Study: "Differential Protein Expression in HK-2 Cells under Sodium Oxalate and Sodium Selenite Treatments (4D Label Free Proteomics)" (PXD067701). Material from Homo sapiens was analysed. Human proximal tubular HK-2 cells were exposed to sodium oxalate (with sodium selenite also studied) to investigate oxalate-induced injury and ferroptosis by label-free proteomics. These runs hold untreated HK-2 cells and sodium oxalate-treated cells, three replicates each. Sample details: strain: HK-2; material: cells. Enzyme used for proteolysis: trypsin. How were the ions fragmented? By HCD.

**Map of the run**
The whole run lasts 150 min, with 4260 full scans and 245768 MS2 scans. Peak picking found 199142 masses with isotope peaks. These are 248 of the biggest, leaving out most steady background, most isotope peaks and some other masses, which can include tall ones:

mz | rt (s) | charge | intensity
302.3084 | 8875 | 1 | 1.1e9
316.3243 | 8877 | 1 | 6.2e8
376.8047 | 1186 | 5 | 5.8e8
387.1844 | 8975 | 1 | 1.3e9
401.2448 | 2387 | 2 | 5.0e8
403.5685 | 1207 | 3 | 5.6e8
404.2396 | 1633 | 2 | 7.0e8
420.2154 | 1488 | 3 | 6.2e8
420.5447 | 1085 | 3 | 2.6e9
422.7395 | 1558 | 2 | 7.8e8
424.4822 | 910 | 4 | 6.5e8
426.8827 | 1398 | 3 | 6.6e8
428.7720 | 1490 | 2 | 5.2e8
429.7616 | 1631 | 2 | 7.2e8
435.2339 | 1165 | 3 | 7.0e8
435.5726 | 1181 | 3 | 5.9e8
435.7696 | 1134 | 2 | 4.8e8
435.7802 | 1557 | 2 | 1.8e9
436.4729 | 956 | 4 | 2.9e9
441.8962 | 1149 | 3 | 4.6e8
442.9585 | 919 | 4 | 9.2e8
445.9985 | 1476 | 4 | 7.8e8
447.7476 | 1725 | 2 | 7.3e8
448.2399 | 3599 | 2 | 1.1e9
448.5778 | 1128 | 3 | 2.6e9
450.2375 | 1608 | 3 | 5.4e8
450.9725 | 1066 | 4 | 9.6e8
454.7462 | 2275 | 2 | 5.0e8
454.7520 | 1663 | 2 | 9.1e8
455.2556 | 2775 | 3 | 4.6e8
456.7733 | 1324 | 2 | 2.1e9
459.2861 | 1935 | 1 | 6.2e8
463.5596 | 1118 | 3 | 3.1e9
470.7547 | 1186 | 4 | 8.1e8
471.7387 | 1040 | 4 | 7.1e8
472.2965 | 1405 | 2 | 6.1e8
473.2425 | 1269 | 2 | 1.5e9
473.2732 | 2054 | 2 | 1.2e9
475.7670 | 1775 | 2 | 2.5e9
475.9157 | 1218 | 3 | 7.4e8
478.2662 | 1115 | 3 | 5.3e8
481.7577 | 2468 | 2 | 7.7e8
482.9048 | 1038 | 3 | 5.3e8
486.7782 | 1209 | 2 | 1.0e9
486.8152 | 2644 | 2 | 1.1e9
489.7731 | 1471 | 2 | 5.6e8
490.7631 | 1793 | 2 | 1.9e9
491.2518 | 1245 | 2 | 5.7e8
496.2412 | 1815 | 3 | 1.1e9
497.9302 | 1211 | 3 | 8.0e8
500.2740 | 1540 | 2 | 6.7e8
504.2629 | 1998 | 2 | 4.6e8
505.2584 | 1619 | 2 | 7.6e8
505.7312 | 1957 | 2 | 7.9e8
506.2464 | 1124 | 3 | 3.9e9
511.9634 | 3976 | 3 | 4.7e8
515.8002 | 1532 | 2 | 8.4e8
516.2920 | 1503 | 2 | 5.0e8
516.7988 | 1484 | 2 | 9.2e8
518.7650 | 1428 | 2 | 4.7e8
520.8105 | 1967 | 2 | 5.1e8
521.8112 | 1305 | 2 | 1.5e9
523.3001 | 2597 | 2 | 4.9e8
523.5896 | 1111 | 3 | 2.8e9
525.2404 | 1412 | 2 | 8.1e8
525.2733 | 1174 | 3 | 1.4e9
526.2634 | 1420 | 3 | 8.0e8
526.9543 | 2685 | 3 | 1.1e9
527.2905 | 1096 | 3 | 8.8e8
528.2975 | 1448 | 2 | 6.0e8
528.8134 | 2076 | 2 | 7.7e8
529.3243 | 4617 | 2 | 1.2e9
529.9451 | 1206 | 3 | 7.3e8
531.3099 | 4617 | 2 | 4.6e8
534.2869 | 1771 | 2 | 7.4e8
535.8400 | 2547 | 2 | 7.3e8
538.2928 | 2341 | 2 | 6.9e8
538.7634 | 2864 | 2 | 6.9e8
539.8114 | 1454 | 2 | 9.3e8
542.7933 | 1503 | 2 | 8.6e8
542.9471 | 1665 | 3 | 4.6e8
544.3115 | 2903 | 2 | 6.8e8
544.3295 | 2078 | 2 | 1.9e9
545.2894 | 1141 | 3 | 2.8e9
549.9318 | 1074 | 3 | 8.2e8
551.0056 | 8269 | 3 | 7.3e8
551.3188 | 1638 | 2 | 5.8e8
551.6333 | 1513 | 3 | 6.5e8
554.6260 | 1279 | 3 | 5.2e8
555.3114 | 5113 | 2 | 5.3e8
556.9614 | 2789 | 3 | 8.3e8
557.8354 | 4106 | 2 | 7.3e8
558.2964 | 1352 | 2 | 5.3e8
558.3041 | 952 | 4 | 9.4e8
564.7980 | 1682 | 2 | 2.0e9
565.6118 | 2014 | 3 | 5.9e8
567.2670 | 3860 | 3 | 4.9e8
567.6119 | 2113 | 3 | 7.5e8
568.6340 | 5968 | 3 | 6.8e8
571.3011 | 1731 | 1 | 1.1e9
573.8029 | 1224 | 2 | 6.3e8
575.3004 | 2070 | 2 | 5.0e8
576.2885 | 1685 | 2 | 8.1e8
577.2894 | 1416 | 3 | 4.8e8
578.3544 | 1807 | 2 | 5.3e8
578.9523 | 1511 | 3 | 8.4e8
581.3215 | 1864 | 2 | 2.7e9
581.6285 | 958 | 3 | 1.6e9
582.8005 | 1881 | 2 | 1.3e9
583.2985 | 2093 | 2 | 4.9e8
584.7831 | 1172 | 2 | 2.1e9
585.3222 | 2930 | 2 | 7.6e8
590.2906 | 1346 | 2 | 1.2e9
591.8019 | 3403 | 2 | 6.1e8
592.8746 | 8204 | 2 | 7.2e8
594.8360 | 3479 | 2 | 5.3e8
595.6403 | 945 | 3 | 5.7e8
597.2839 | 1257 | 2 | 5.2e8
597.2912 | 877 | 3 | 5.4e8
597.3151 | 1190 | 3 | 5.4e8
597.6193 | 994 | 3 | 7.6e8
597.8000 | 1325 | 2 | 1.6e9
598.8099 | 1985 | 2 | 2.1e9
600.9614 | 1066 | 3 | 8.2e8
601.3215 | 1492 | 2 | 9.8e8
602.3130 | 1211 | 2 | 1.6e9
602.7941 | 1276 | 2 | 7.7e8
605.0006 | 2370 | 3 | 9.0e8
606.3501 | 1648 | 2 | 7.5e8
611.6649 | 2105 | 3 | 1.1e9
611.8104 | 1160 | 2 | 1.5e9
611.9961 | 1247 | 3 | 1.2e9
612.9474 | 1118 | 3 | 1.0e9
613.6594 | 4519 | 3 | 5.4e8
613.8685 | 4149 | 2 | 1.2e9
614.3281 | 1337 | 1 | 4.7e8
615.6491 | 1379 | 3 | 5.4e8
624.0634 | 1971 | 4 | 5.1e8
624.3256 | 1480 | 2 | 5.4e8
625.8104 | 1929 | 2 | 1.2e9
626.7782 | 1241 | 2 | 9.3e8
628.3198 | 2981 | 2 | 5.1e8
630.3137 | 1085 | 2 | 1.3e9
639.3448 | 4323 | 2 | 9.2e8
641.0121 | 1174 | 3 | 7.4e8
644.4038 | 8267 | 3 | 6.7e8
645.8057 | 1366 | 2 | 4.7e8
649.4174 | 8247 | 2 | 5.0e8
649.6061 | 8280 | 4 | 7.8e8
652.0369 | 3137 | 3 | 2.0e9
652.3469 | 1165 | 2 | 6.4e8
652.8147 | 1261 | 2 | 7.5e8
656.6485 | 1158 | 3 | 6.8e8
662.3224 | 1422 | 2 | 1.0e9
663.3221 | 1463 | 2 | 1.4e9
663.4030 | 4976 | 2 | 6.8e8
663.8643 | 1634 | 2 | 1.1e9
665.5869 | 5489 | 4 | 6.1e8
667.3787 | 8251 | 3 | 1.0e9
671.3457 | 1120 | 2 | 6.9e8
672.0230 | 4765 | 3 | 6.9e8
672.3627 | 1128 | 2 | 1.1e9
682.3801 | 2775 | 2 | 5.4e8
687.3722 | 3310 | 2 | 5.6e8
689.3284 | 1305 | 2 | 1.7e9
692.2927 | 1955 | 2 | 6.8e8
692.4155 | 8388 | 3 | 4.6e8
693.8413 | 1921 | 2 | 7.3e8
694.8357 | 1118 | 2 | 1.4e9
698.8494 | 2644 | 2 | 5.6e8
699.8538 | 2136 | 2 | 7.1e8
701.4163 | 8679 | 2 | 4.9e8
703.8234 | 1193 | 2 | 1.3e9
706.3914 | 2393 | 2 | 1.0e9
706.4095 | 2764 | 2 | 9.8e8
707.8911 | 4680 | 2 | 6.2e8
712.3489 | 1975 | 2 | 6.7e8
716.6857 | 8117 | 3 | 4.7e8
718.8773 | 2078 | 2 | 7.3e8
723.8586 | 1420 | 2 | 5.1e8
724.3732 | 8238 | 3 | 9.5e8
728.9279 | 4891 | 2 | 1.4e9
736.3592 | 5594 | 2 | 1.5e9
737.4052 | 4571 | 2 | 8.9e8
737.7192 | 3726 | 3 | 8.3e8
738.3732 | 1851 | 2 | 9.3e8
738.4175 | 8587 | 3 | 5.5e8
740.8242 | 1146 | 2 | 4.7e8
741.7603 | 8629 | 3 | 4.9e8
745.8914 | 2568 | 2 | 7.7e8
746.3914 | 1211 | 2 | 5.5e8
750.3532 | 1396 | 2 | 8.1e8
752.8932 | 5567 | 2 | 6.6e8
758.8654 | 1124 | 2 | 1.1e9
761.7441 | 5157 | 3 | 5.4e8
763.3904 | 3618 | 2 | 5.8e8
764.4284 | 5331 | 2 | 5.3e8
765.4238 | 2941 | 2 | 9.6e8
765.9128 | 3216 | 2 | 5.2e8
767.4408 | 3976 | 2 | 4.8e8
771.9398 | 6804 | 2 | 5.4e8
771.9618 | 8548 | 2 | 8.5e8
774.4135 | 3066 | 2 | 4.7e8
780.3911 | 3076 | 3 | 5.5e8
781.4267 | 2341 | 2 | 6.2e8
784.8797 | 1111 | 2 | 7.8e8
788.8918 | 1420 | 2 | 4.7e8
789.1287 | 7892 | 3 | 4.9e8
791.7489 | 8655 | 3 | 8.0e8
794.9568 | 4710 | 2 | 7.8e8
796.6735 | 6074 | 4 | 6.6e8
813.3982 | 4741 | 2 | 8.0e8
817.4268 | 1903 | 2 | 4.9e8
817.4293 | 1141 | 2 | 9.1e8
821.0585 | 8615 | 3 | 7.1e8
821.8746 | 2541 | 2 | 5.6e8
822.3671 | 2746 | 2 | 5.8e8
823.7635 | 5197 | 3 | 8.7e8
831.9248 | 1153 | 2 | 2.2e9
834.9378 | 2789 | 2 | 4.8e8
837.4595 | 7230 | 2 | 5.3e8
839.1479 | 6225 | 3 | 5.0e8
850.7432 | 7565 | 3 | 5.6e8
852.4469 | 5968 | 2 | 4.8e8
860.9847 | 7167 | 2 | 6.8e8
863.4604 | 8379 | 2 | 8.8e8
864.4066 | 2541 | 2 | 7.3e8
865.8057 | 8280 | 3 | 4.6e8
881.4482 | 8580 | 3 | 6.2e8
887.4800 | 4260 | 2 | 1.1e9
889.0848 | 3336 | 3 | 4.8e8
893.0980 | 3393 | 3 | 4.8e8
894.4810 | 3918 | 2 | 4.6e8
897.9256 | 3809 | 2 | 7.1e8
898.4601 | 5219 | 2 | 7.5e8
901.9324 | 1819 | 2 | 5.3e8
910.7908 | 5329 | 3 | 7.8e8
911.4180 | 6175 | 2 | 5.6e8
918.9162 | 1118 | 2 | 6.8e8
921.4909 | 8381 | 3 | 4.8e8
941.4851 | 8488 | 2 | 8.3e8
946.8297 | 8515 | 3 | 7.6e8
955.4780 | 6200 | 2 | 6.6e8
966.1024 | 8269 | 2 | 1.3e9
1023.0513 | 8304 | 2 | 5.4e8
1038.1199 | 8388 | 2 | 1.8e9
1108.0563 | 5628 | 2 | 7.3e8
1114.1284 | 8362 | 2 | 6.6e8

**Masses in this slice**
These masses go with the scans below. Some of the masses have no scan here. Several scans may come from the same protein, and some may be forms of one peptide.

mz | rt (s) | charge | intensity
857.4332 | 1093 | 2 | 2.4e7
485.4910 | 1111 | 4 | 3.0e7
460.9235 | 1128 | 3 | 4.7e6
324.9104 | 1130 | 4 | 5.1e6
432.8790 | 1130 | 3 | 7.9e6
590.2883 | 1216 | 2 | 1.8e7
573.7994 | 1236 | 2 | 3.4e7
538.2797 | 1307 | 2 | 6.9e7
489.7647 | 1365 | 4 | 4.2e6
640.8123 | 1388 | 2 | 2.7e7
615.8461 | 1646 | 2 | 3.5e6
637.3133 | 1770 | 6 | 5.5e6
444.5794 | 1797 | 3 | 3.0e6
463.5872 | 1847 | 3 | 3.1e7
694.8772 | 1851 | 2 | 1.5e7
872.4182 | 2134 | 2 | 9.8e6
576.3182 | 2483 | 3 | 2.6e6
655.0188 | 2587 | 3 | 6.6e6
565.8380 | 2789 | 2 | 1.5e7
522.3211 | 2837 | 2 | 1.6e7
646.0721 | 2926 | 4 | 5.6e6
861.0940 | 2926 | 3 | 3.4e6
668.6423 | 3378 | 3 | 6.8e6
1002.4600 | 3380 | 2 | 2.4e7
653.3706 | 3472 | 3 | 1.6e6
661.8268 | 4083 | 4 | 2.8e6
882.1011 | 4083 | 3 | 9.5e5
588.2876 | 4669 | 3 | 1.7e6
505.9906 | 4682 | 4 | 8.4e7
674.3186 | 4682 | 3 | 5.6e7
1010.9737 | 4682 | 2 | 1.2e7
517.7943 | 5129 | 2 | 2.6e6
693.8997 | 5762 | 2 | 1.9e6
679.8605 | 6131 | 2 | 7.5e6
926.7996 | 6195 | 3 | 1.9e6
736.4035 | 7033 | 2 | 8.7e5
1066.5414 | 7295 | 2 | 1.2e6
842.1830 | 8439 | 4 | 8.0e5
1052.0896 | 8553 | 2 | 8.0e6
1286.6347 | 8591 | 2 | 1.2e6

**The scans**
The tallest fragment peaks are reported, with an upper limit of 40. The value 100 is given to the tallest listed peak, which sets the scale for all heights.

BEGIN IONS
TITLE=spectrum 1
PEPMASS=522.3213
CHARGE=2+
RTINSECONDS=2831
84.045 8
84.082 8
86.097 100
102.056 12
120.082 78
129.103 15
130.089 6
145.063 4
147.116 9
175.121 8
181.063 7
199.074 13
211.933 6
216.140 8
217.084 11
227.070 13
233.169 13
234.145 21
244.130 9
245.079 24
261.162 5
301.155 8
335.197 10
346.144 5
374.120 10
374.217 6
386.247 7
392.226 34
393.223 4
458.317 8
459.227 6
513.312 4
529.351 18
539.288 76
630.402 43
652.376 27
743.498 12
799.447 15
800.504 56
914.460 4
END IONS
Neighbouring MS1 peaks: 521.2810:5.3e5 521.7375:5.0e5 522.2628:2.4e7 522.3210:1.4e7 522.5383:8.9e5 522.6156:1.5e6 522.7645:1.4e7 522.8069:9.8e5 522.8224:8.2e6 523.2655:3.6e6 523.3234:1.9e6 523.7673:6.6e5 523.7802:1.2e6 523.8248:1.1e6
Annotation: immonium L/I (86.097), y8 (800.504), y6 (630.402), y5 (529.351), b3 (244.130), b4 (301.155), a3 (216.140), y4 (458.317), y1 (175.121), b2 (145.063), precursor-H2O^2 (513.312)
Sequence: SGVGLTAAVLR (firm)
Protein: DNA replication licensing factor MCM7 (MCM7, P33993)

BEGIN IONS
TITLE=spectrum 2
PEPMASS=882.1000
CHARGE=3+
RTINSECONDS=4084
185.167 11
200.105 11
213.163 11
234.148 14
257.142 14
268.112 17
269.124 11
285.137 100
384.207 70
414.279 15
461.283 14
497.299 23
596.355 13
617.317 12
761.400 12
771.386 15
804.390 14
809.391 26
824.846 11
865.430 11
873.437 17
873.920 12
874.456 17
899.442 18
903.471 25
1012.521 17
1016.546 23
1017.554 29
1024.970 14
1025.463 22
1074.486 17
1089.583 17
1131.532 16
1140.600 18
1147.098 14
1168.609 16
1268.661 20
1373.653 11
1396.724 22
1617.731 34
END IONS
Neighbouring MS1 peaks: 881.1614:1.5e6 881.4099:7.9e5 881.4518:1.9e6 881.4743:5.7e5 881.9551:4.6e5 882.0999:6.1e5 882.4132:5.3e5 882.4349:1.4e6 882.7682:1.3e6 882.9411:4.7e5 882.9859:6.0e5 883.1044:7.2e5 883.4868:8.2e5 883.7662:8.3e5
Annotation: b2 (285.137), b3 (384.207), y14 (1617.731), y14^2 (809.391), b4 (497.299), y18^2 iso1 (1025.463), y8-H2O (873.437), y8-NH3 (874.456), y19^2 (1074.486), a2 (257.142), y18^2 (1024.970), y2 (234.148), y4 (461.283), b5 (596.355), internal VI (213.163), y12 (1373.653), internal VI-CO (185.167)
Sequence: FHVIVAEC(+57.02)APFC(+57.02)QGHEMAVNLSK (good)
Protein: Translation initiation factor eIF2B subunit beta (EIF2B2, P49770)

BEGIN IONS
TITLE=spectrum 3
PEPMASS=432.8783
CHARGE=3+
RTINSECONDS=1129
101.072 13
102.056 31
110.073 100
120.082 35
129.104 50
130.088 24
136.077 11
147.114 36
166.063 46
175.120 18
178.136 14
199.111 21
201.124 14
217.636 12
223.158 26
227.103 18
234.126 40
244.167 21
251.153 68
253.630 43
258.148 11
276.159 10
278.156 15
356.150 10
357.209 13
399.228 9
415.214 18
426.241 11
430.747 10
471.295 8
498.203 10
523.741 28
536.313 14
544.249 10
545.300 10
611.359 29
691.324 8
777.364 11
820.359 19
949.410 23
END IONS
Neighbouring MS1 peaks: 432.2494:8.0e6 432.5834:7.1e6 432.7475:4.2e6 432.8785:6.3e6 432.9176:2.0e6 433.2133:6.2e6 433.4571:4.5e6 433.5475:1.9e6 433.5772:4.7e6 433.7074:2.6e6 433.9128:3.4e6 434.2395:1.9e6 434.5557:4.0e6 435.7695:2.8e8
Annotation: immonium H (110.073), b2 (251.153), y1-H2O (129.104), y1 (147.114), immonium F (120.082), immonium E (102.056), y8^2 (523.741), a2 (223.158), y1-NH3 (130.088), y7 (949.410), y6 (820.359), internal PE (227.103), y3 (415.214), y2 (278.156), y4 (544.249), y5 (691.324)
Sequence: LHPEEFEHMK (firm)
Protein: Reticulocalbin-1 (RCN1, Q15293)

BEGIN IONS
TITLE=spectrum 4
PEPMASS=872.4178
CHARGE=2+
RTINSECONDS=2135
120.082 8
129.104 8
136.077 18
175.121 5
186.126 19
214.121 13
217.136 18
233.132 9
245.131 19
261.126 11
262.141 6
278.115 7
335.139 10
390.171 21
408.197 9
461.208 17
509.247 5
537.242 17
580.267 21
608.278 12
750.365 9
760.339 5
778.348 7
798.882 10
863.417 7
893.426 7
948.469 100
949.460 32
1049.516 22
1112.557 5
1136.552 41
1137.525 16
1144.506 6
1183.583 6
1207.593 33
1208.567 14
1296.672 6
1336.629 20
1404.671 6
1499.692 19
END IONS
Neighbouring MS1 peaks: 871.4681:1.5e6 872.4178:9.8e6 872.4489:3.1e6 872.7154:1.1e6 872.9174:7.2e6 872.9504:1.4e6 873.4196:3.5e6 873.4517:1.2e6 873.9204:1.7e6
Annotation: y9 (948.469), y11 (1136.552), y12 (1207.593), y10 (1049.516), internal PYE (390.171), y13 (1336.629), y14 (1499.692), b2 (245.131), a2 (217.136), immonium Y (136.077), internal PYEA (461.208), b4 (537.242), b5 (608.278), internal PY (261.126), y15^2 (798.882), y7 (750.365), internal PY-CO (233.132), b3 (408.197), immonium F (120.082), b8 (893.426), b7-H2O (778.348), precursor-H2O^2 (863.417), a4 (509.247), y1 (175.121)
Sequence: FPYEASTPTGISASC(+57.02)R (firm)
Protein: Lamina-associated polypeptide 2, isoforms beta/gamma (TMPO, P42167)

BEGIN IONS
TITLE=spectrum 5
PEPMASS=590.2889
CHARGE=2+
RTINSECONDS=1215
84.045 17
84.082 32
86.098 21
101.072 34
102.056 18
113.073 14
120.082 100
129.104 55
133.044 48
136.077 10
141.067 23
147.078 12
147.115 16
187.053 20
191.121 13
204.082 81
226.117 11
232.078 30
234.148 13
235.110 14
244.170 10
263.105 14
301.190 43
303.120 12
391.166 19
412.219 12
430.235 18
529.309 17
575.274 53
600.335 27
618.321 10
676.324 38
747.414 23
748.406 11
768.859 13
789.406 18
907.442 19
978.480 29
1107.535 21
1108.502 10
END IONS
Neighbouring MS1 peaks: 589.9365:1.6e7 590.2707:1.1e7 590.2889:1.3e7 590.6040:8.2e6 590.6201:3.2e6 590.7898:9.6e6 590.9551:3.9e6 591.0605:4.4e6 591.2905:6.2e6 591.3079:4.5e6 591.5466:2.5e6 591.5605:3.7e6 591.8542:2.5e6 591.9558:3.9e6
Annotation: immonium F (120.082), y1-H2O (129.104), y5 (575.274), y6 (676.324), immonium Q (101.072), immonium K-NH3 (84.082), immonium L/I (86.098), b3 (391.166), immonium E (102.056), y7 (789.406), immonium E-H2O (84.045), y1 (147.115), b2 (263.105), a2 (235.110), y2 (234.148)
Sequence: FDQLTPDESK (firm)
Protein: Reticulocalbin-1 (RCN1, Q15293)

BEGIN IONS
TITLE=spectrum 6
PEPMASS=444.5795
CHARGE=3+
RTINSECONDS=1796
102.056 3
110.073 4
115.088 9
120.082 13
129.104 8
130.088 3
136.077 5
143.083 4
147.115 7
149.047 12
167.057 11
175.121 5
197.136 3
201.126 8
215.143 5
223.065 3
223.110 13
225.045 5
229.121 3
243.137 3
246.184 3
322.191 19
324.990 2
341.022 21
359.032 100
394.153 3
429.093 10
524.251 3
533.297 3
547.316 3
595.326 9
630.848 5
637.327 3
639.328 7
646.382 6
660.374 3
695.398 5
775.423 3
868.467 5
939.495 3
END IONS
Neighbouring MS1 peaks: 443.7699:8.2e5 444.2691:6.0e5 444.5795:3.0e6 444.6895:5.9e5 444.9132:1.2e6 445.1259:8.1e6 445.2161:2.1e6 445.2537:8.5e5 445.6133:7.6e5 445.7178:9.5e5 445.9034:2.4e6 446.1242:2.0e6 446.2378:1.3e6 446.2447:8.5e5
Annotation: y2 (322.191), immonium F (120.082), a2 (115.088), y10^2 (595.326), y11^2 (630.848), y1 (175.121), b7 (695.398), b2 (143.083), y4 (524.251), immonium E (102.056)
Sequence: AAGRPLELSDFR (firm)
Protein: Lamina-associated polypeptide 2, isoforms beta/gamma (TMPO, P42167)

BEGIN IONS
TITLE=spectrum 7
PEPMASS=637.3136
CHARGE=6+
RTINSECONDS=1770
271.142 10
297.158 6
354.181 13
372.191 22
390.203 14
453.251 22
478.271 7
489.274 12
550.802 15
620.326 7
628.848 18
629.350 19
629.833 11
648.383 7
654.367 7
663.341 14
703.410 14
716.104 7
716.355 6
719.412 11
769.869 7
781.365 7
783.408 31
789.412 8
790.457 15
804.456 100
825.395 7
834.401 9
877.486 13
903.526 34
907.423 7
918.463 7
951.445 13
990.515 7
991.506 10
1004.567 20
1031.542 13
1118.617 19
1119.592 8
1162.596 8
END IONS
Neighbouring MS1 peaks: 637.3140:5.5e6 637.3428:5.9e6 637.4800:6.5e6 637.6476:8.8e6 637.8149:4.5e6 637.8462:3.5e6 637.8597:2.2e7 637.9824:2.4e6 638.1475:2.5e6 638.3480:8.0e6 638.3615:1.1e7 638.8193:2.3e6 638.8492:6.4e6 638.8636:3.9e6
Annotation: b7 (783.408), y8-H2O^2 (453.251), y6 (663.341), y15^2 (907.423), y14-NH3^2 (825.395), b13^3 (478.271), b6 (654.367), y13^2 (769.869)
Sequence: VVRPDSELGERPPEDNQSFQYDHEAFLGKEDSK (tentative)
Protein: Reticulocalbin-1 (RCN1, Q15293), if the peptide is right

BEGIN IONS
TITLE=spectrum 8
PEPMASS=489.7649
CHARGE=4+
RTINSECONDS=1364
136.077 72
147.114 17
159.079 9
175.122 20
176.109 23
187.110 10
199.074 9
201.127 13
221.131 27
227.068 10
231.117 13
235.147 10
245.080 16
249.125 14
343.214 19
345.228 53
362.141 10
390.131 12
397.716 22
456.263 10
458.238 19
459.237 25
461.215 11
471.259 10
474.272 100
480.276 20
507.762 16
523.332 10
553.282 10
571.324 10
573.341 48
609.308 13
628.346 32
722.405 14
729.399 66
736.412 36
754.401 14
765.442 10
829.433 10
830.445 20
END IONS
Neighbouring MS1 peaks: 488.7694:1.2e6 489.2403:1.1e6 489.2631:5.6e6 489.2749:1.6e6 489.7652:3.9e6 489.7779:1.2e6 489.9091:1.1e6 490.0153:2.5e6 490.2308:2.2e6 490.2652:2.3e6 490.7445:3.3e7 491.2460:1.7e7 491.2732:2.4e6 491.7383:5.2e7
Annotation: immonium Y (136.077), y9^2 (459.237), b3^2 (176.109), y1 (175.122), y3 (343.214), y10^2 (507.762), b5 (553.282), b7 (829.433)
Sequence: RPPSDLYLPPPDHGAPAR (good)
Protein: Nuclear receptor corepressor 2 (NCOR2, Q9Y618)

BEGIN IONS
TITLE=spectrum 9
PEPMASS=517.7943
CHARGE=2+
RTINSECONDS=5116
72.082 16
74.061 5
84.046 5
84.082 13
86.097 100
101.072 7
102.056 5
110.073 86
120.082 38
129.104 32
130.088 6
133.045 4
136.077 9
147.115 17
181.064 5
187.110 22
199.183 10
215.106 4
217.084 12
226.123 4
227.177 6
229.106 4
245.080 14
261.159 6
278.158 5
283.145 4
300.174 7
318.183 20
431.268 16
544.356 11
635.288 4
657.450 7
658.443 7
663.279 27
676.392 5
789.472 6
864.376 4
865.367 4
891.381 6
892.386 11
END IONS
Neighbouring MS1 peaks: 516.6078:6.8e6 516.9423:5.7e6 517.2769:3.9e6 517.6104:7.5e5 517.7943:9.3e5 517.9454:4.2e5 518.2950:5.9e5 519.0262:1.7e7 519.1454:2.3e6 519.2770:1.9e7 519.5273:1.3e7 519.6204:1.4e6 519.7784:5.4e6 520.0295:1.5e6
Annotation: no assignments
Sequence: unknown

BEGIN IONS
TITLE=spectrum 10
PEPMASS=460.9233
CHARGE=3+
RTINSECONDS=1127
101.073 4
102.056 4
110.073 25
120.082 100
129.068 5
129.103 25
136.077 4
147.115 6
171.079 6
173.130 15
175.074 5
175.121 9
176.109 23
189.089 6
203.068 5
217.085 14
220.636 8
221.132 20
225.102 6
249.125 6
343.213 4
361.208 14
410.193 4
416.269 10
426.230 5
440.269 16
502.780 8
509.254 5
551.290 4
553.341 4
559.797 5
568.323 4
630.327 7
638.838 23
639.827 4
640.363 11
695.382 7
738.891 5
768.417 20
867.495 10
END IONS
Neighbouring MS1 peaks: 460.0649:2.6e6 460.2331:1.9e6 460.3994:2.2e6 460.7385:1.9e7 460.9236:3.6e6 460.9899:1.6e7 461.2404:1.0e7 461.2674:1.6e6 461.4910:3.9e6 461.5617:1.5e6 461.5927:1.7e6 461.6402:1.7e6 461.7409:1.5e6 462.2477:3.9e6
Annotation: immonium F (120.082), immonium H (110.073), y4 (440.269), b2 (217.085), y1 (175.121), y4^2 (220.636), a2 (189.089), b11-NH3^2 (559.797), y3 (343.213)
Sequence: DTGHAFLAKPPAR (speculative)
Protein: Nuclear receptor corepressor 2 (NCOR2, Q9Y618), if the peptide is right

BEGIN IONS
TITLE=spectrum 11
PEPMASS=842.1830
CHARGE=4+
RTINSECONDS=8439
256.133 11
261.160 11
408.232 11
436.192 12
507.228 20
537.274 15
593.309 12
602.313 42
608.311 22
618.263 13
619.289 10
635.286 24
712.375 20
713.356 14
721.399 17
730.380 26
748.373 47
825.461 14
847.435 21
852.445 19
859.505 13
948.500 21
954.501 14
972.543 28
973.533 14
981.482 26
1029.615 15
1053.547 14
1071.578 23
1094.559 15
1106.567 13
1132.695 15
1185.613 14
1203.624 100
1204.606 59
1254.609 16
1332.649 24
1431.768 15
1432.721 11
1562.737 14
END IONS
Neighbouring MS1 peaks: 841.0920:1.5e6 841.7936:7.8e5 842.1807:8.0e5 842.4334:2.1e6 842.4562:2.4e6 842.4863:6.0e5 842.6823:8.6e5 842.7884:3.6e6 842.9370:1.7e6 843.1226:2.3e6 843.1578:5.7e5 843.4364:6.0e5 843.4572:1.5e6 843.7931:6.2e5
Annotation: y11 (1203.624), y6 (748.373), y11^2 (602.313), b8 (730.380), y12 (1332.649), y5 (635.286), b11 (1071.578), y7 (847.435), y8 (948.500), b8-H2O (712.375), y4 (507.228), b10-H2O (954.501), b11-H2O (1053.547), y11-H2O (1185.613), b9-H2O (825.461), y14 (1562.737), b8-NH3 (713.356), y10 (1106.567), y5-NH3 (618.263), y11-H2O^2 (593.309), y3 (436.192), b14 (1432.721), b3-H2O (256.133)
Sequence: TATAASNLIEVFVDGQSVMVEPGTTVLQAC(+57.02)EK (good)
Protein: NADH-ubiquinone oxidoreductase 75 kDa subunit, mitochondrial (NDUFS1, P28331)

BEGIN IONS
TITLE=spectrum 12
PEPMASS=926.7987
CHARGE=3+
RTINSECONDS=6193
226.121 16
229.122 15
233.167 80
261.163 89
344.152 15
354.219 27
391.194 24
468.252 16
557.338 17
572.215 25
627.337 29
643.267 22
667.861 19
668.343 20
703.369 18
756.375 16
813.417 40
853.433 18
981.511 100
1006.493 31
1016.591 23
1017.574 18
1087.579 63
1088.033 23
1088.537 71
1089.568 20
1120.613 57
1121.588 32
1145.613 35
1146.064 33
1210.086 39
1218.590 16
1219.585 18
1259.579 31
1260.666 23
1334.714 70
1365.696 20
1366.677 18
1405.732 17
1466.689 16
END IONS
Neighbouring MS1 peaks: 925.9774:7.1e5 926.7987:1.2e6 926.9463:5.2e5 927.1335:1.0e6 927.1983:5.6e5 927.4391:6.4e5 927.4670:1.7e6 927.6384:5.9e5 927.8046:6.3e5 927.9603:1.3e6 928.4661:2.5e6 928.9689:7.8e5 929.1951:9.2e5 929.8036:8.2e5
Annotation: y9 (981.511), b2 (261.163), a2 (233.167), y12 (1334.714), y7 (813.417), y21^2 (1210.086), y22^2 (1259.579), y18^2 (1006.493), y3 (391.194), y19^2 (1088.033), y12^2 (667.861), y13^2 (703.369), y13 (1405.732), internal PQ (226.121)
Sequence: FLVEDYC(+57.02)FADLAPQKPAPPLDTDR (good)
Protein: DNA polymerase delta subunit 2 (POLD2, P49005)

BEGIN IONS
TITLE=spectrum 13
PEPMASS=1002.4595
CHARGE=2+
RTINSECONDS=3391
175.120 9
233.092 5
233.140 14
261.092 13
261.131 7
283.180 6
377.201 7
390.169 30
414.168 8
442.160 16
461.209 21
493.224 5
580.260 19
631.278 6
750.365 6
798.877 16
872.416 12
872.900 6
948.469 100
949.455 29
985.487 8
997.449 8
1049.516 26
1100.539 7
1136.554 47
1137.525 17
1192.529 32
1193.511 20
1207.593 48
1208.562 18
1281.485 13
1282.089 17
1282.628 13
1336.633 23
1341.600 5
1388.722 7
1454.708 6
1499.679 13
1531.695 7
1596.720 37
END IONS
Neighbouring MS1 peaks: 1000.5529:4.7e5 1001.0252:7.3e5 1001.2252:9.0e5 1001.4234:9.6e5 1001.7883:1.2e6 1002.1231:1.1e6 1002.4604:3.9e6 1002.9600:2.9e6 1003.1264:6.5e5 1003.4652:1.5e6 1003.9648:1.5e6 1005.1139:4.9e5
Compared with scan 4, the neutral mass is about 260.08 Da heavier. Recurring here: scan 4's y7, y9, y10, y11, y12, y13, y14 and y15^2.
Annotation: y9 (948.469), y12 (1207.593), y11 (1136.554), internal PYE (390.169), y10 (1049.516), y13 (1336.633), internal PYEA (461.209), y5 (580.260), y15^2 (798.877), b2 (261.092), y14 (1499.679), y16^2 (872.416), y1 (175.120), y7 (750.365), y4 (493.224)
Sequence: EMFPYEASTPTGISASC(+57.02)R (firm)
Protein: Lamina-associated polypeptide 2, isoforms beta/gamma (TMPO, P42167)

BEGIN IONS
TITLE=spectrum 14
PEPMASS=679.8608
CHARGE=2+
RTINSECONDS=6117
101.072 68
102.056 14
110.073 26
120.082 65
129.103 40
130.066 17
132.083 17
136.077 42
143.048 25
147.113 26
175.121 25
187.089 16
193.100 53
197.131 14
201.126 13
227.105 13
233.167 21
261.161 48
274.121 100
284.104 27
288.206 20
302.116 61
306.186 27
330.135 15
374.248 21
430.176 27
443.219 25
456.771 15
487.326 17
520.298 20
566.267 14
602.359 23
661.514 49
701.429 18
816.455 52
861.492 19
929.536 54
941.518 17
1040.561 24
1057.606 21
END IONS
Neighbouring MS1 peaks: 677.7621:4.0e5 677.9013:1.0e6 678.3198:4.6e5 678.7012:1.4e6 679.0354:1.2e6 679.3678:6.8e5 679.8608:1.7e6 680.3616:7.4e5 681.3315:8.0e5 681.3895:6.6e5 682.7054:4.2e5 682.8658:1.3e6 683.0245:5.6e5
Annotation: a2 (274.121), immonium Q (101.072), b2 (302.116), y8 (929.536), y7 (816.455), y2 (261.161), y1-H2O (129.103), b3 (430.176), b2-H2O (284.104), y1 (147.113), internal IDVD (443.219), y9-NH3 (1040.561), y5 (602.359), y9 (1057.606), y3 (374.248), y9-H2O^2 (520.298), y6 (701.429), y4 (487.326), internal DVD (330.135)
Sequence: DWQIDVDLLNK (firm)
Protein: 26S proteasome non-ATPase regulatory subunit 6 (PSMD6, Q15008)

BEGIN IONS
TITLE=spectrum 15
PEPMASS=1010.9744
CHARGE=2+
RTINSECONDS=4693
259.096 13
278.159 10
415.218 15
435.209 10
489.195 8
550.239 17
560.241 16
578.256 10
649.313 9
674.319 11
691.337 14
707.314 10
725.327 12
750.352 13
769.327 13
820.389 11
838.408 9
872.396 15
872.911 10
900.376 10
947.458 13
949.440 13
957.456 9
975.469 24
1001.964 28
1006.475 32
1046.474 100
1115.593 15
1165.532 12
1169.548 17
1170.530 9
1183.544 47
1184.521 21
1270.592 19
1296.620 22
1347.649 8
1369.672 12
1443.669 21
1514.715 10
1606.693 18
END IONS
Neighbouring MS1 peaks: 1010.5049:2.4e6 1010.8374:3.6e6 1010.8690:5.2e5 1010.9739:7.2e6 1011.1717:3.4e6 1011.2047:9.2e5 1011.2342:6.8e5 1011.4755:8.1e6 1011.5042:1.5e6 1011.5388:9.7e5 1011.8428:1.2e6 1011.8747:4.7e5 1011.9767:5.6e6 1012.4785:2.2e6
Relative to scan 3, the neutral mass is about 724.32 Da heavier. The peaks in common include that scan's y2, y3 and y5. Shifted by that mass: scan 3's b2 to 975.469 (b8 here).
Annotation: y8 (1046.474), y9 (1183.544), precursor-H2O^2 (1001.964), b8 (975.469), y10 (1296.620), y11 (1443.669), b13 (1606.693), b5-H2O (560.241), b14^2 (872.396), y3 (415.218), y5 (691.337), b2 (259.096), internal PEEFEH (769.327), b6 (725.327), y9-H2O (1165.532), b7-H2O (820.389), b5 (578.256), b6-H2O (707.314), y14-H2O^2 (872.911), y2 (278.159), y12 (1514.715), b8-H2O (957.456), b7 (838.408), b4-H2O (489.195)
Sequence: EEFTAFLHPEEFEHMK (firm)
Protein: Reticulocalbin-1 (RCN1, Q15293)

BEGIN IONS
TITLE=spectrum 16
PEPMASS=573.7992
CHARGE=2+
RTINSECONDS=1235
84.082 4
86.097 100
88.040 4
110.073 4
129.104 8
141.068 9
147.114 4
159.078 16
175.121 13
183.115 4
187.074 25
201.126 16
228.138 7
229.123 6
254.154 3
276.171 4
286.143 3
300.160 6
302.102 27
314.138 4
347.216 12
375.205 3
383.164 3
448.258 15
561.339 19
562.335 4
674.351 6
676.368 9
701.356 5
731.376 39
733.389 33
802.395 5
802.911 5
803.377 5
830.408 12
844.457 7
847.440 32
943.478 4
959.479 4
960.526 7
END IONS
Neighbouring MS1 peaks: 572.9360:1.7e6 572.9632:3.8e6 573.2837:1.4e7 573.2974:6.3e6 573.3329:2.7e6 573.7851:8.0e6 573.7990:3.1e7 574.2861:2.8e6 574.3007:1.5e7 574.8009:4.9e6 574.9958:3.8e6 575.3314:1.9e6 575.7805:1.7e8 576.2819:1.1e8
Annotation: immonium L/I (86.097), y7 (733.389), y8 (847.440), b2 (187.074), y5 (561.339), a2 (159.078), internal DL-CO (201.126), y4 (448.258), y1 (175.121), y8-NH3 (830.408), y6 (676.368), internal LN (228.138), y9 (960.526), b3 (300.160), internal DL (229.123), immonium D (88.040), y2 (276.171), internal GDL (286.143)
Sequence: ADLNGDLTATR (firm)
Protein: Reticulocalbin-1 (RCN1, Q15293)

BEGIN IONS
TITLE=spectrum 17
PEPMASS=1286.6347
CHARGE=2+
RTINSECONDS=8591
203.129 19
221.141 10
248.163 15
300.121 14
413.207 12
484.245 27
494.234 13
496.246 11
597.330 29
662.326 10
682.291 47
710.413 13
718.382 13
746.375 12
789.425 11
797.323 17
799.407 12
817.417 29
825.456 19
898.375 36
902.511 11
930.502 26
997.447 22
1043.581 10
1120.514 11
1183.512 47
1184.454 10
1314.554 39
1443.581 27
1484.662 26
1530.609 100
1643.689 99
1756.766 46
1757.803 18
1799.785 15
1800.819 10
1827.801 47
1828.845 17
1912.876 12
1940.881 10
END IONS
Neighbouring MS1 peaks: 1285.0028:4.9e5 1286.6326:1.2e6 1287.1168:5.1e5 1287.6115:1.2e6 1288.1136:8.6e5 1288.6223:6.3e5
Annotation: y12 (1484.662), b16-NH3 (1757.803), y15 (1799.785), y16 (1912.876), b5-NH3 (496.246)
Sequence: QAAELFLDTVSTFTSYELMDYK (tentative)
Protein: 26S proteasome non-ATPase regulatory subunit 6 (PSMD6, Q15008), if the peptide is right

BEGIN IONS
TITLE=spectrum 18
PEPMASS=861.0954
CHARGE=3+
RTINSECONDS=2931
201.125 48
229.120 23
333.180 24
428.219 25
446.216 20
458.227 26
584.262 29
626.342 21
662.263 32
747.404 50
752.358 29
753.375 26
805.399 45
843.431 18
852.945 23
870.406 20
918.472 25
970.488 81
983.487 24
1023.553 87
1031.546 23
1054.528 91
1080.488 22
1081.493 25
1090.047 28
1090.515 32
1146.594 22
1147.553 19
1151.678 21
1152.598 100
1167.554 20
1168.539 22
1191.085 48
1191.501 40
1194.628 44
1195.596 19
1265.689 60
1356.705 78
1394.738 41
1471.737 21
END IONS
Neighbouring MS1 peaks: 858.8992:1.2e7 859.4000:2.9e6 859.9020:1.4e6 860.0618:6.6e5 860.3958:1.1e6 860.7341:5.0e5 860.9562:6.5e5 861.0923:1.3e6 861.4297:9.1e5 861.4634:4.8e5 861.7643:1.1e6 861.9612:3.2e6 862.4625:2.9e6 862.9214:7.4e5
Annotation: y18^2 (1054.528), y16^2 (970.488), y11 (1356.705), b2 (201.125), y21^2 (1191.085), y19^2 (1090.047), y8 (983.487), y5 (626.342), y12 (1471.737), y7 (870.406), y20^2 (1147.553)
Sequence: SISDAPAPAYHDPLYLEDQVSHR (good)
Protein: Receptor expression-enhancing protein 4 (REEP4, Q9H6H4)
Further peaks fit a co-eluting peptide: LSQELEYLTEDVKR (2+, m/z 861.96): b4 (458.227), y6 (747.404), y8 (1023.553), y9 (1152.598), y10 (1265.689), y11 (1394.738)

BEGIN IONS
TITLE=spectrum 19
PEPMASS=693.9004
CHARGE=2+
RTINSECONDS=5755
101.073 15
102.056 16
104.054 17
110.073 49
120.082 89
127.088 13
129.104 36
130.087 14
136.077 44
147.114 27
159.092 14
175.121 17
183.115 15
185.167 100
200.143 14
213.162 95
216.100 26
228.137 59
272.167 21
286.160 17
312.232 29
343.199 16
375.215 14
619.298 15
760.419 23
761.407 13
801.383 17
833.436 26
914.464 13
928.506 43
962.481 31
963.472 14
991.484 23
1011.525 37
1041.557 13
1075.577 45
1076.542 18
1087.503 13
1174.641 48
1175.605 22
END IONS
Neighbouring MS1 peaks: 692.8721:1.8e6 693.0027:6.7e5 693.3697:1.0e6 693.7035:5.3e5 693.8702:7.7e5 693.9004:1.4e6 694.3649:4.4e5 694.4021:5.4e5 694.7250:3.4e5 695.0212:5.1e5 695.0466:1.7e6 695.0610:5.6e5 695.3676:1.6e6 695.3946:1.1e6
Annotation: a2 (185.167), b2 (213.162), y10 (1174.641), y1-H2O (129.104), y8 (962.481), b3 (312.232), y1 (147.114), y7 (833.436), immonium E (102.056), y5 (619.298), y1-NH3 (130.087)
Sequence: IVVLETLEDIDK (firm)
Protein: Reticulocalbin-1 (RCN1, Q15293)

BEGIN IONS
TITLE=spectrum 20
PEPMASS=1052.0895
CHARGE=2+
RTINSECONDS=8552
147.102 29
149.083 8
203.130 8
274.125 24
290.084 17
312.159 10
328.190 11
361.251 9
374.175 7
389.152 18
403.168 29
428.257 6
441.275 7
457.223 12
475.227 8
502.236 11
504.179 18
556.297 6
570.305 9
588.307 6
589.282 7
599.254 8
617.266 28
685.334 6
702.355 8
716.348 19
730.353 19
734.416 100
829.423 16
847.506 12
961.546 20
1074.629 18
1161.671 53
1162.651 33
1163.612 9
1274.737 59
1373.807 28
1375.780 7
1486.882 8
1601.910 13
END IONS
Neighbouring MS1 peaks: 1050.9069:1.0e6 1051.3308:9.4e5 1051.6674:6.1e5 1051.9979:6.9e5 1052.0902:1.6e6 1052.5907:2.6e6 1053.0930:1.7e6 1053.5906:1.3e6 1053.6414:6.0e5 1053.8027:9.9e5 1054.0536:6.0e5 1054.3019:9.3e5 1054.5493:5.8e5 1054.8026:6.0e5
Annotation: y6 (734.416), y11 (1274.737), y10 (1161.671), b3 (403.168), b5 (617.266), y12 (1373.807), b2 (274.125), y8 (961.546), b6 (730.353), internal C(+57.02)EV (389.152), y9 (1074.629), internal C(+57.02)EVD (504.179), internal C(+57.02)E (290.084), b7 (829.423), y14 (1601.910), y7 (847.506), internal VDL (328.190), b4 (502.236), y3 (361.251), internal PFET (475.227), b5-H2O (599.254), y13 (1486.882), a6 (702.355), internal PFE (374.175), internal DLVI (441.275), internal ISLN (428.257), internal PFETL (588.307)
Sequence: IC(+57.02)EVDLVISLNIPFETLK (firm)
Protein: Adenylate kinase 4, mitochondrial (AK4, P27144)

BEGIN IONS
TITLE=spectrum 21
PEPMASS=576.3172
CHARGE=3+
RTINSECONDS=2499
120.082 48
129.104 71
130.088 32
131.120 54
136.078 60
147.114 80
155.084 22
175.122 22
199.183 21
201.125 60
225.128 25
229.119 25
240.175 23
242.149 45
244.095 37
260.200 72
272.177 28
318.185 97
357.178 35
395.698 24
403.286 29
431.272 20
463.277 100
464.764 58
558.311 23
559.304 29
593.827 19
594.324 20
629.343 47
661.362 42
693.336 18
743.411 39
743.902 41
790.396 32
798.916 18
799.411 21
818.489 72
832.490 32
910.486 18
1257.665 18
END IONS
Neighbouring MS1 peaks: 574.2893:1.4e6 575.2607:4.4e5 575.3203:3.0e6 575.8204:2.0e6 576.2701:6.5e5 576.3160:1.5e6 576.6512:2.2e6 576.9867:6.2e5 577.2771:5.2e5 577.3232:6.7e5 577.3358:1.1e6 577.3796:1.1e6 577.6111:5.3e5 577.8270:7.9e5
Annotation: y1 (147.114), y7 (818.489), y2 (260.200), y1-H2O (129.104), immonium F (120.082), y12^2 (629.343), b2 (242.149), y14^2 (743.411), b3 (357.178), y1-NH3 (130.088), b2-NH3 (225.128), y15-NH3^2 iso1 (799.411), y11^2 iso1 (594.324), y11^2 (593.827), y12 (1257.665), y15-NH3^2 (798.916)
Sequence: LQDIASGSHPFSQVLK (good)
Protein: NADH-ubiquinone oxidoreductase 75 kDa subunit, mitochondrial (NDUFS1, P28331)

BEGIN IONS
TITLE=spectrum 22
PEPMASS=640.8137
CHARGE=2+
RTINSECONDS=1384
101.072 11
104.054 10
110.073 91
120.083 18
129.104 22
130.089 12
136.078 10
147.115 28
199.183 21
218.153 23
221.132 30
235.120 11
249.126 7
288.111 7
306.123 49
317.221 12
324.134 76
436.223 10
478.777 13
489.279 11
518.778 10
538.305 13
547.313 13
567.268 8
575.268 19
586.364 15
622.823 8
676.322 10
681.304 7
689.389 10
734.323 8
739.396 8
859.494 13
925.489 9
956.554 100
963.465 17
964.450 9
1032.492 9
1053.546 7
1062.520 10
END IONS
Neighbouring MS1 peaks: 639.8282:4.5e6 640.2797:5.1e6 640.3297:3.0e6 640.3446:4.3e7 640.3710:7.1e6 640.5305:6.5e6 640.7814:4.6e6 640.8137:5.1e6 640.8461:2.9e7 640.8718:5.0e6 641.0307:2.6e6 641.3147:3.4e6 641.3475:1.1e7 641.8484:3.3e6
Compared with scan 5, the neutral mass is about 101.05 Da heavier. The peaks in common include that scan's y1, y5 and y6.
Annotation: a2 (221.132), y1 (147.115), y1-H2O (129.104), y5 (575.268), immonium F (120.083), y1-NH3 (130.089), immonium Q (101.072), y6 (676.322), y9 (1032.492), b2 (249.126)
Sequence: TFDQLTPDESK (good)
Protein: Reticulocalbin-1 (RCN1, Q15293)
Further peaks fit a co-eluting peptide: GEHPGLSIGDVAK (2+, m/z 640.34): y2 (218.153), y3 (317.221), b3 (324.134), y7 (689.389), y9 (859.494), y10 (956.554), b10 (963.465)

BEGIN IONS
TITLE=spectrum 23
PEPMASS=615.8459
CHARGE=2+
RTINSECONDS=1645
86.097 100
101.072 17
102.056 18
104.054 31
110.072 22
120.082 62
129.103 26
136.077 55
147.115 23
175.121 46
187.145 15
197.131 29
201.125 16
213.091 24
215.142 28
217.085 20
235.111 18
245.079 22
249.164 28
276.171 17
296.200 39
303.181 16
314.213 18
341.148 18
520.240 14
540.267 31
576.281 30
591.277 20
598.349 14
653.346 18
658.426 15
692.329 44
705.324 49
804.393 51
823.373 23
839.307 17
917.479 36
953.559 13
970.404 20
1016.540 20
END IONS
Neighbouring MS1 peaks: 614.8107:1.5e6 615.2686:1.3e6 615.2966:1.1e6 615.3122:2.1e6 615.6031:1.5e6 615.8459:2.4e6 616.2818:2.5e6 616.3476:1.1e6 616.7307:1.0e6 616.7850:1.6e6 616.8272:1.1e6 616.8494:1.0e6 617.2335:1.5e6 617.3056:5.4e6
Annotation: immonium L/I (86.097), y7 (804.393), y6 (705.324), y1 (175.121), b3-H2O (296.200), y8 (917.479), y5 (576.281), b2-H2O (197.131), b2 (215.142), y9 (1016.540), b3 (314.213), immonium E (102.056), y2 (276.171), internal TV (201.125), a2 (187.145)
Sequence: ITVLVEGENTR (firm)
Protein: DNA replication licensing factor MCM7 (MCM7, P33993)

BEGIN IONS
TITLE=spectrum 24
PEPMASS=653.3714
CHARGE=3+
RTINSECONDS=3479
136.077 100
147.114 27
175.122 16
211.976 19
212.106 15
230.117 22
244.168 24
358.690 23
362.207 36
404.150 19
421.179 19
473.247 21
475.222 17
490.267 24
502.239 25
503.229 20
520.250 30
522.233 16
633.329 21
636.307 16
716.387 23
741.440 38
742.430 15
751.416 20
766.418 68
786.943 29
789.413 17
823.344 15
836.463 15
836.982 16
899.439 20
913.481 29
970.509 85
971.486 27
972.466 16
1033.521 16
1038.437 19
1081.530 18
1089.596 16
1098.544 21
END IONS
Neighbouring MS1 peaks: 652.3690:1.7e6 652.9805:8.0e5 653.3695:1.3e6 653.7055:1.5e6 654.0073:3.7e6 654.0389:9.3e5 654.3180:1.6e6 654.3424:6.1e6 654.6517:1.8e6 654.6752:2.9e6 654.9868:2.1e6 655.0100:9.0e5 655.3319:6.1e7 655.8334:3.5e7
Annotation: immonium Y (136.077), y7 (741.440), y7-H2O^2 (362.207), y15^2 (786.943), y14^2 (751.416), y1 (175.122), y10 (1089.596), y14-H2O^2 (742.430), y16^2 (836.463)
Sequence: ASQVAALDLGYKPGVEAIR (tentative) or EGVKVNKVMVAEALDISR (speculative)
More than one peptide fits the precursor and some of the fragments.
Protein: NADH-ubiquinone oxidoreductase 75 kDa subunit, mitochondrial (NDUFS1, P28331), if the peptide is right

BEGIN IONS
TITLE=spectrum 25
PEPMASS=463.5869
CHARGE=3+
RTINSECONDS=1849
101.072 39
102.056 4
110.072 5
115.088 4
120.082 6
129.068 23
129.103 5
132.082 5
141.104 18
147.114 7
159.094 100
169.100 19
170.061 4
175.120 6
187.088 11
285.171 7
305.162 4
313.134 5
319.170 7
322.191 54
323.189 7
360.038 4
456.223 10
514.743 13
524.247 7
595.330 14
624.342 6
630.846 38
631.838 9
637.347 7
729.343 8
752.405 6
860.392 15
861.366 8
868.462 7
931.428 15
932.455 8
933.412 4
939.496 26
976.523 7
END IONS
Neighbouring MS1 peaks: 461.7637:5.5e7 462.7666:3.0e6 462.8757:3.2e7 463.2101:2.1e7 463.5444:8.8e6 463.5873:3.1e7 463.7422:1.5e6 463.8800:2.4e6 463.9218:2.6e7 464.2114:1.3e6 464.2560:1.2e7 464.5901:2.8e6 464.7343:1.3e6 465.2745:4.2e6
Against scan 6, this peptide measures about 57.02 Da heavier. The peaks in common include that scan's y1, y2, y4, y10^2 and y11^2. Moved by the same mass: scan 6's b7 to 752.405 (b8 here).
Annotation: y2 (322.191), a2 (101.072), y11^2 (630.846), b2 (129.068), y10^2 (595.330), y8 (976.523), y5 (637.347), y5^2 (319.170), y4 (524.247), internal AGR (285.171), b8 (752.405), y1 (175.120), immonium F (120.082), immonium E (102.056), y2-NH3 (305.162)
Sequence: GAAGRPLELSDFR (firm)
Protein: Lamina-associated polypeptide 2, isoforms beta/gamma (TMPO, P42167)

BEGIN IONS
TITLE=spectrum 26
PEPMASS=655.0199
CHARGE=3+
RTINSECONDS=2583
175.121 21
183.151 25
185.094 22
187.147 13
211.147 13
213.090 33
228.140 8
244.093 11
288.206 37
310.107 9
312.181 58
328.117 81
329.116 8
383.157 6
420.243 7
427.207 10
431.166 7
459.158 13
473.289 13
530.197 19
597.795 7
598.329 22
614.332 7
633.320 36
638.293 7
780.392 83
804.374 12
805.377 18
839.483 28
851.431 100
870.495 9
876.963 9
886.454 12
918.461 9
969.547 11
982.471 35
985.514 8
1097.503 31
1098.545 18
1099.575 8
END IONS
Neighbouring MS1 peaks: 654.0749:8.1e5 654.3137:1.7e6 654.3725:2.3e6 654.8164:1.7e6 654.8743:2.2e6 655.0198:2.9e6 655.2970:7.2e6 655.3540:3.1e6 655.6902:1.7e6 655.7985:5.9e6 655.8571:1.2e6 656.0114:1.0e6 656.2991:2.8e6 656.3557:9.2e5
Annotation: y2 (288.206), y7 (839.483), a2 (183.151), y1 (175.121), b2 (211.147), b16-NH3^2 (886.454), y7^2 (420.243), y5 (614.332)
Sequence: PLENLEEEGLPKNPDLR (good)
Protein: 26S proteasome non-ATPase regulatory subunit 6 (PSMD6, Q15008)

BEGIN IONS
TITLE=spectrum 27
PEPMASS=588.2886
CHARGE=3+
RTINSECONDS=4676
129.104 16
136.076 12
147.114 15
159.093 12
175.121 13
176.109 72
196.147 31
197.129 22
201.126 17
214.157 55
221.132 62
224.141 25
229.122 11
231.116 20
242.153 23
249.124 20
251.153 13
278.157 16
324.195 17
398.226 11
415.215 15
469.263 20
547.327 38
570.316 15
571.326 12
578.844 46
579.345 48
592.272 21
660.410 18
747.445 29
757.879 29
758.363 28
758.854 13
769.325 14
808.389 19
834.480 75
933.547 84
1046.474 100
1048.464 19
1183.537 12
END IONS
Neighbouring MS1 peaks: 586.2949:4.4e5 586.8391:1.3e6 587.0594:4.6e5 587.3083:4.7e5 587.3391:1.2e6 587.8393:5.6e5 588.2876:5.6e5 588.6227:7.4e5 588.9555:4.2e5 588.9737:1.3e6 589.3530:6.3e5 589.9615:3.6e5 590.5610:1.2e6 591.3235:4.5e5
Compared with scan 15, this peptide measures about 258.09 Da lighter. Shared peaks include that scan's y2, y3, y8 and y9.
Annotation: y8 (1046.474), a2 (221.132), y12^2 (757.879), y9^2 (592.272), b2-H2O (231.116), internal AFLH (469.263), b2 (249.124), y13^2 (808.389), y1-H2O (129.104), y2 (278.157), y3 (415.215), y1 (147.114), internal PEEFEH (769.325), y9 (1183.537), internal FLH (398.226)
Sequence: FTAFLHPEEFEHMK (firm)
Protein: Reticulocalbin-1 (RCN1, Q15293)

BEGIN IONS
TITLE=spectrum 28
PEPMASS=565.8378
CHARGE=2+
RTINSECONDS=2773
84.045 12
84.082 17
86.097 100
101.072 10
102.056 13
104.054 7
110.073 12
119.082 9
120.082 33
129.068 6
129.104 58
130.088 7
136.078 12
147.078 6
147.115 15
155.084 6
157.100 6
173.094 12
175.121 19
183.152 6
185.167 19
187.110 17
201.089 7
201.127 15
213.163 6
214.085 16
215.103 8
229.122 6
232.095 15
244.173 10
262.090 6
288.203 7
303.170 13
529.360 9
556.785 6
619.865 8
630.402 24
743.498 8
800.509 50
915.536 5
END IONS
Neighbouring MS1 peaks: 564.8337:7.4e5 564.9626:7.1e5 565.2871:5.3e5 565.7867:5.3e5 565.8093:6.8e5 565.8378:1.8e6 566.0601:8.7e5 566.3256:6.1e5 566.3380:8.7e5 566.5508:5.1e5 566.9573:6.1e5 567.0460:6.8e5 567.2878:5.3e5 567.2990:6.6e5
Compared with scan 1, this peptide measures about 87.03 Da heavier. Shared peaks include scan 1's y1, y6 and y8. Shifted by that mass: that scan's b2 to 232.095 (b3 here).
Annotation: immonium L/I (86.097), y8 (800.509), y6 (630.402), y1 (175.121), b3-H2O (214.085), b3 (232.095), y2 (288.203), a2 (147.078)
Sequence: SSGVGLTAAVLR (good)
Protein: DNA replication licensing factor MCM7 (MCM7, P33993)

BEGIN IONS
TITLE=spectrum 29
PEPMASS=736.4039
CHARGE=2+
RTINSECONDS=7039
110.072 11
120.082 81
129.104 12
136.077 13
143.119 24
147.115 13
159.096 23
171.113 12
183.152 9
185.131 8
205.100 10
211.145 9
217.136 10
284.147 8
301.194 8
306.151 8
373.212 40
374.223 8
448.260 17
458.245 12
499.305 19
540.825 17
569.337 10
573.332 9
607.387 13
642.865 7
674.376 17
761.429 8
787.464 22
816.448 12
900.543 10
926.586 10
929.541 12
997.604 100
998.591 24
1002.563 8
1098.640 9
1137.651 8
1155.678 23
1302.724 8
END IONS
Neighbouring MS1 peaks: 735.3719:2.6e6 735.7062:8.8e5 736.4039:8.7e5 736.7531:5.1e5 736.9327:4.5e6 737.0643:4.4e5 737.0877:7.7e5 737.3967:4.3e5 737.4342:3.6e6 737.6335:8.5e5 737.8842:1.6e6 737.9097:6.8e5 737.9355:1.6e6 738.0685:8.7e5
Against scan 14, the neutral mass is about 113.09 Da heavier. The peaks in common include that scan's y1, y7 and y8.
Annotation: y1 (147.115), y1-H2O (129.104), y8 (929.541), y7 (816.448)
Sequence: LDWQIDVDLLNK (fair)
Protein: 26S proteasome non-ATPase regulatory subunit 6 (PSMD6, Q15008), if the peptide is right

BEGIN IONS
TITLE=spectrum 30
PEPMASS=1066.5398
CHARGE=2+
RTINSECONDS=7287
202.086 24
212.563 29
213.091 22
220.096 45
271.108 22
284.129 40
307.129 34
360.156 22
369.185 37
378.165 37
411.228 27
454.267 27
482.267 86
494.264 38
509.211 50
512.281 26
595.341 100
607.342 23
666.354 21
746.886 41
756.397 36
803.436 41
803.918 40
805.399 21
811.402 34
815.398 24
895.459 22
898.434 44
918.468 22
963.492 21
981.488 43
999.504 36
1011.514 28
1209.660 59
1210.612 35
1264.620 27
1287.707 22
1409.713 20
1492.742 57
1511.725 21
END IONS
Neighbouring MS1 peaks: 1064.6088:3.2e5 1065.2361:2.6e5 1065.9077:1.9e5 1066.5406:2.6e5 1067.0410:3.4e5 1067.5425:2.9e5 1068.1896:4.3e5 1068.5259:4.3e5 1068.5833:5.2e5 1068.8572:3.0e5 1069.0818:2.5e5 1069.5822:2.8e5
Annotation: b6 (595.341), b5 (482.267), b12 (1209.660), b15-H2O (1492.742), y5 (509.211), y2 (220.096), b9 (898.434), b10-H2O (981.488), y4 (378.165), b10 (999.504), y3 (307.129), a5 (454.267), internal PIAE (411.228), y2-H2O (202.086), y4-H2O (360.156), b14 (1409.713)
Sequence: IDGPVISESTPIAETIMASSN (firm)
Protein: Lamina-associated polypeptide 2, isoforms beta/gamma (TMPO, P42167)

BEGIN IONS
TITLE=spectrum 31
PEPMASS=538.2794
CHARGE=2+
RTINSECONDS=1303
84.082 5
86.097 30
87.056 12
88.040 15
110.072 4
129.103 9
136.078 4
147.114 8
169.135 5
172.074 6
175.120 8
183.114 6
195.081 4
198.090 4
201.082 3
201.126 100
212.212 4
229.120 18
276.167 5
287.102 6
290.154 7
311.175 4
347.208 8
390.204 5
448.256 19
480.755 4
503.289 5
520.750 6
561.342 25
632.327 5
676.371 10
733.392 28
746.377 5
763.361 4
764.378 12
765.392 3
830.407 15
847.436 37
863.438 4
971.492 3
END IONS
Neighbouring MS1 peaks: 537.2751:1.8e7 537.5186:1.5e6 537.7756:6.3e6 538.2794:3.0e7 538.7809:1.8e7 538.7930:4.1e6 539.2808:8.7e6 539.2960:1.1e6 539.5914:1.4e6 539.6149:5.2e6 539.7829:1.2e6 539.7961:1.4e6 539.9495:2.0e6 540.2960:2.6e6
Relative to scan 16, this peptide measures about 71.04 Da lighter. Shared peaks include that scan's y1, y2, y4, y5, y6, y7 and y8. Moved by the same mass: scan 16's b3 to 229.120 (b2 here).
Annotation: a2 (201.126), y8 (847.436), immonium L/I (86.097), y7 (733.392), y5 (561.342), y4 (448.256), b2 (229.120), y8-NH3 (830.407), a1 (88.040), immonium N (87.056), y6 (676.371), y3 (347.208), y1 (175.120), internal NG (172.074), internal NGD (287.102), y2 (276.167)
Sequence: DLNGDLTATR (firm)
Protein: Reticulocalbin-1 (RCN1, Q15293)

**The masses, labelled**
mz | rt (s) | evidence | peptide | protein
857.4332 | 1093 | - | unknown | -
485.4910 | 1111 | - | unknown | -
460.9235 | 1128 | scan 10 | DTGHAFLAKPPAR (only a guess) | NCOR2, if the peptide is right
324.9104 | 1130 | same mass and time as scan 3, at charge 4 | LHPEEFEHMK | RCN1
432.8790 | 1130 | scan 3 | LHPEEFEHMK | RCN1
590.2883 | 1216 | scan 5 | FDQLTPDESK | RCN1
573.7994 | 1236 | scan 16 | ADLNGDLTATR | RCN1
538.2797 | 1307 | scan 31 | DLNGDLTATR | RCN1
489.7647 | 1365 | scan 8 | RPPSDLYLPPPDHGAPAR | NCOR2
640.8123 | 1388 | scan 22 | TFDQLTPDESK | RCN1
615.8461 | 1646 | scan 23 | ITVLVEGENTR | MCM7
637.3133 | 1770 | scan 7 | VVRPDSELGERPPEDNQSFQYDHEAFLGKEDSK (uncertain) | RCN1, if the peptide is right
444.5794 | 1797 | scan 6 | AAGRPLELSDFR | TMPO
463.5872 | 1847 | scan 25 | GAAGRPLELSDFR | TMPO
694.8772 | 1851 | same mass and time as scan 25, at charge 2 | GAAGRPLELSDFR | TMPO
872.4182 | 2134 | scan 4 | FPYEASTPTGISASC(+57.02)R | TMPO
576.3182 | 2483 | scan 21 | LQDIASGSHPFSQVLK | NDUFS1
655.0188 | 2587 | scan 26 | PLENLEEEGLPKNPDLR | PSMD6
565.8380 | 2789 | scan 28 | SSGVGLTAAVLR | MCM7
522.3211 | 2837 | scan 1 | SGVGLTAAVLR | MCM7
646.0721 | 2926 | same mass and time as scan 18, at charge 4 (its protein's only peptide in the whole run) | SISDAPAPAYHDPLYLEDQVSHR | REEP4 (rests on one peptide)
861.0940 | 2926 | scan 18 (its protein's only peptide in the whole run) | SISDAPAPAYHDPLYLEDQVSHR | REEP4 (rests on one peptide)
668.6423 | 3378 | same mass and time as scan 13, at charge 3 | EMFPYEASTPTGISASC(+57.02)R | TMPO
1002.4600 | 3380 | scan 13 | EMFPYEASTPTGISASC(+57.02)R | TMPO
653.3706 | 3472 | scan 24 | ASQVAALDLGYKPGVEAIR (only a guess) | NDUFS1, if the peptide is right
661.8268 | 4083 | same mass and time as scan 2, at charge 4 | FHVIVAEC(+57.02)APFC(+57.02)QGHEMAVNLSK | EIF2B2
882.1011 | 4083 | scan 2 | FHVIVAEC(+57.02)APFC(+57.02)QGHEMAVNLSK | EIF2B2
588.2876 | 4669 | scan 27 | FTAFLHPEEFEHMK | RCN1
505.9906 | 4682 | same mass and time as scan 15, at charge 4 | EEFTAFLHPEEFEHMK | RCN1
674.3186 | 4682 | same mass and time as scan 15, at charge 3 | EEFTAFLHPEEFEHMK | RCN1
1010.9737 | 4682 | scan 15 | EEFTAFLHPEEFEHMK | RCN1
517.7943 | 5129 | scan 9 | unknown | -
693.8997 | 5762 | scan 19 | IVVLETLEDIDK | RCN1
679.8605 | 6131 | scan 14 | DWQIDVDLLNK | PSMD6
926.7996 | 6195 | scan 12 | FLVEDYC(+57.02)FADLAPQKPAPPLDTDR | POLD2
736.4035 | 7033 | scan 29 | LDWQIDVDLLNK (uncertain) | PSMD6, if the peptide is right
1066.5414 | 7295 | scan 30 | IDGPVISESTPIAETIMASSN | TMPO
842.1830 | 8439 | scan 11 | TATAASNLIEVFVDGQSVMVEPGTTVLQAC(+57.02)EK | NDUFS1
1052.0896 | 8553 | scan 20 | IC(+57.02)EVDLVISLNIPFETLK | AK4
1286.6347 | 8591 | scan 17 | QAAELFLDTVSTFTSYELMDYK (uncertain) | PSMD6, if the peptide is right

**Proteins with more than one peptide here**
- Scans 1, 23 and 28: 3 peptides of DNA replication licensing factor MCM7 (MCM7, P33993). These scans cover residues 253-263 and 409-420 of its 719 residues.
- Scans 3, 5, 15, 16, 19, 22, 27 and 31: 8 peptides of Reticulocalbin-1 (RCN1, Q15293). These scans cover residues 71-81, 178-204 and 206-217 of its 331 residues. Scan 7 may belong here too.
- Scans 4, 6, 13, 25 and 30: 5 peptides of Lamina-associated polypeptide 2, isoforms beta/gamma (TMPO, P42167). These scans cover residues 270-290, 347-364 and 369-381 of its 454 residues.
- Scans 11 and 21: 2 peptides of NADH-ubiquinone oxidoreductase 75 kDa subunit, mitochondrial (NDUFS1, P28331). These scans cover residues 24-55 and 452-467 of its 727 residues. Scan 24 may belong here too.
- Scans 14 and 26: 2 peptides of 26S proteasome non-ATPase regulatory subunit 6 (PSMD6, Q15008). These scans cover residues 2-18 and 62-72 of its 389 residues. Scans 17 and 29 may belong here too.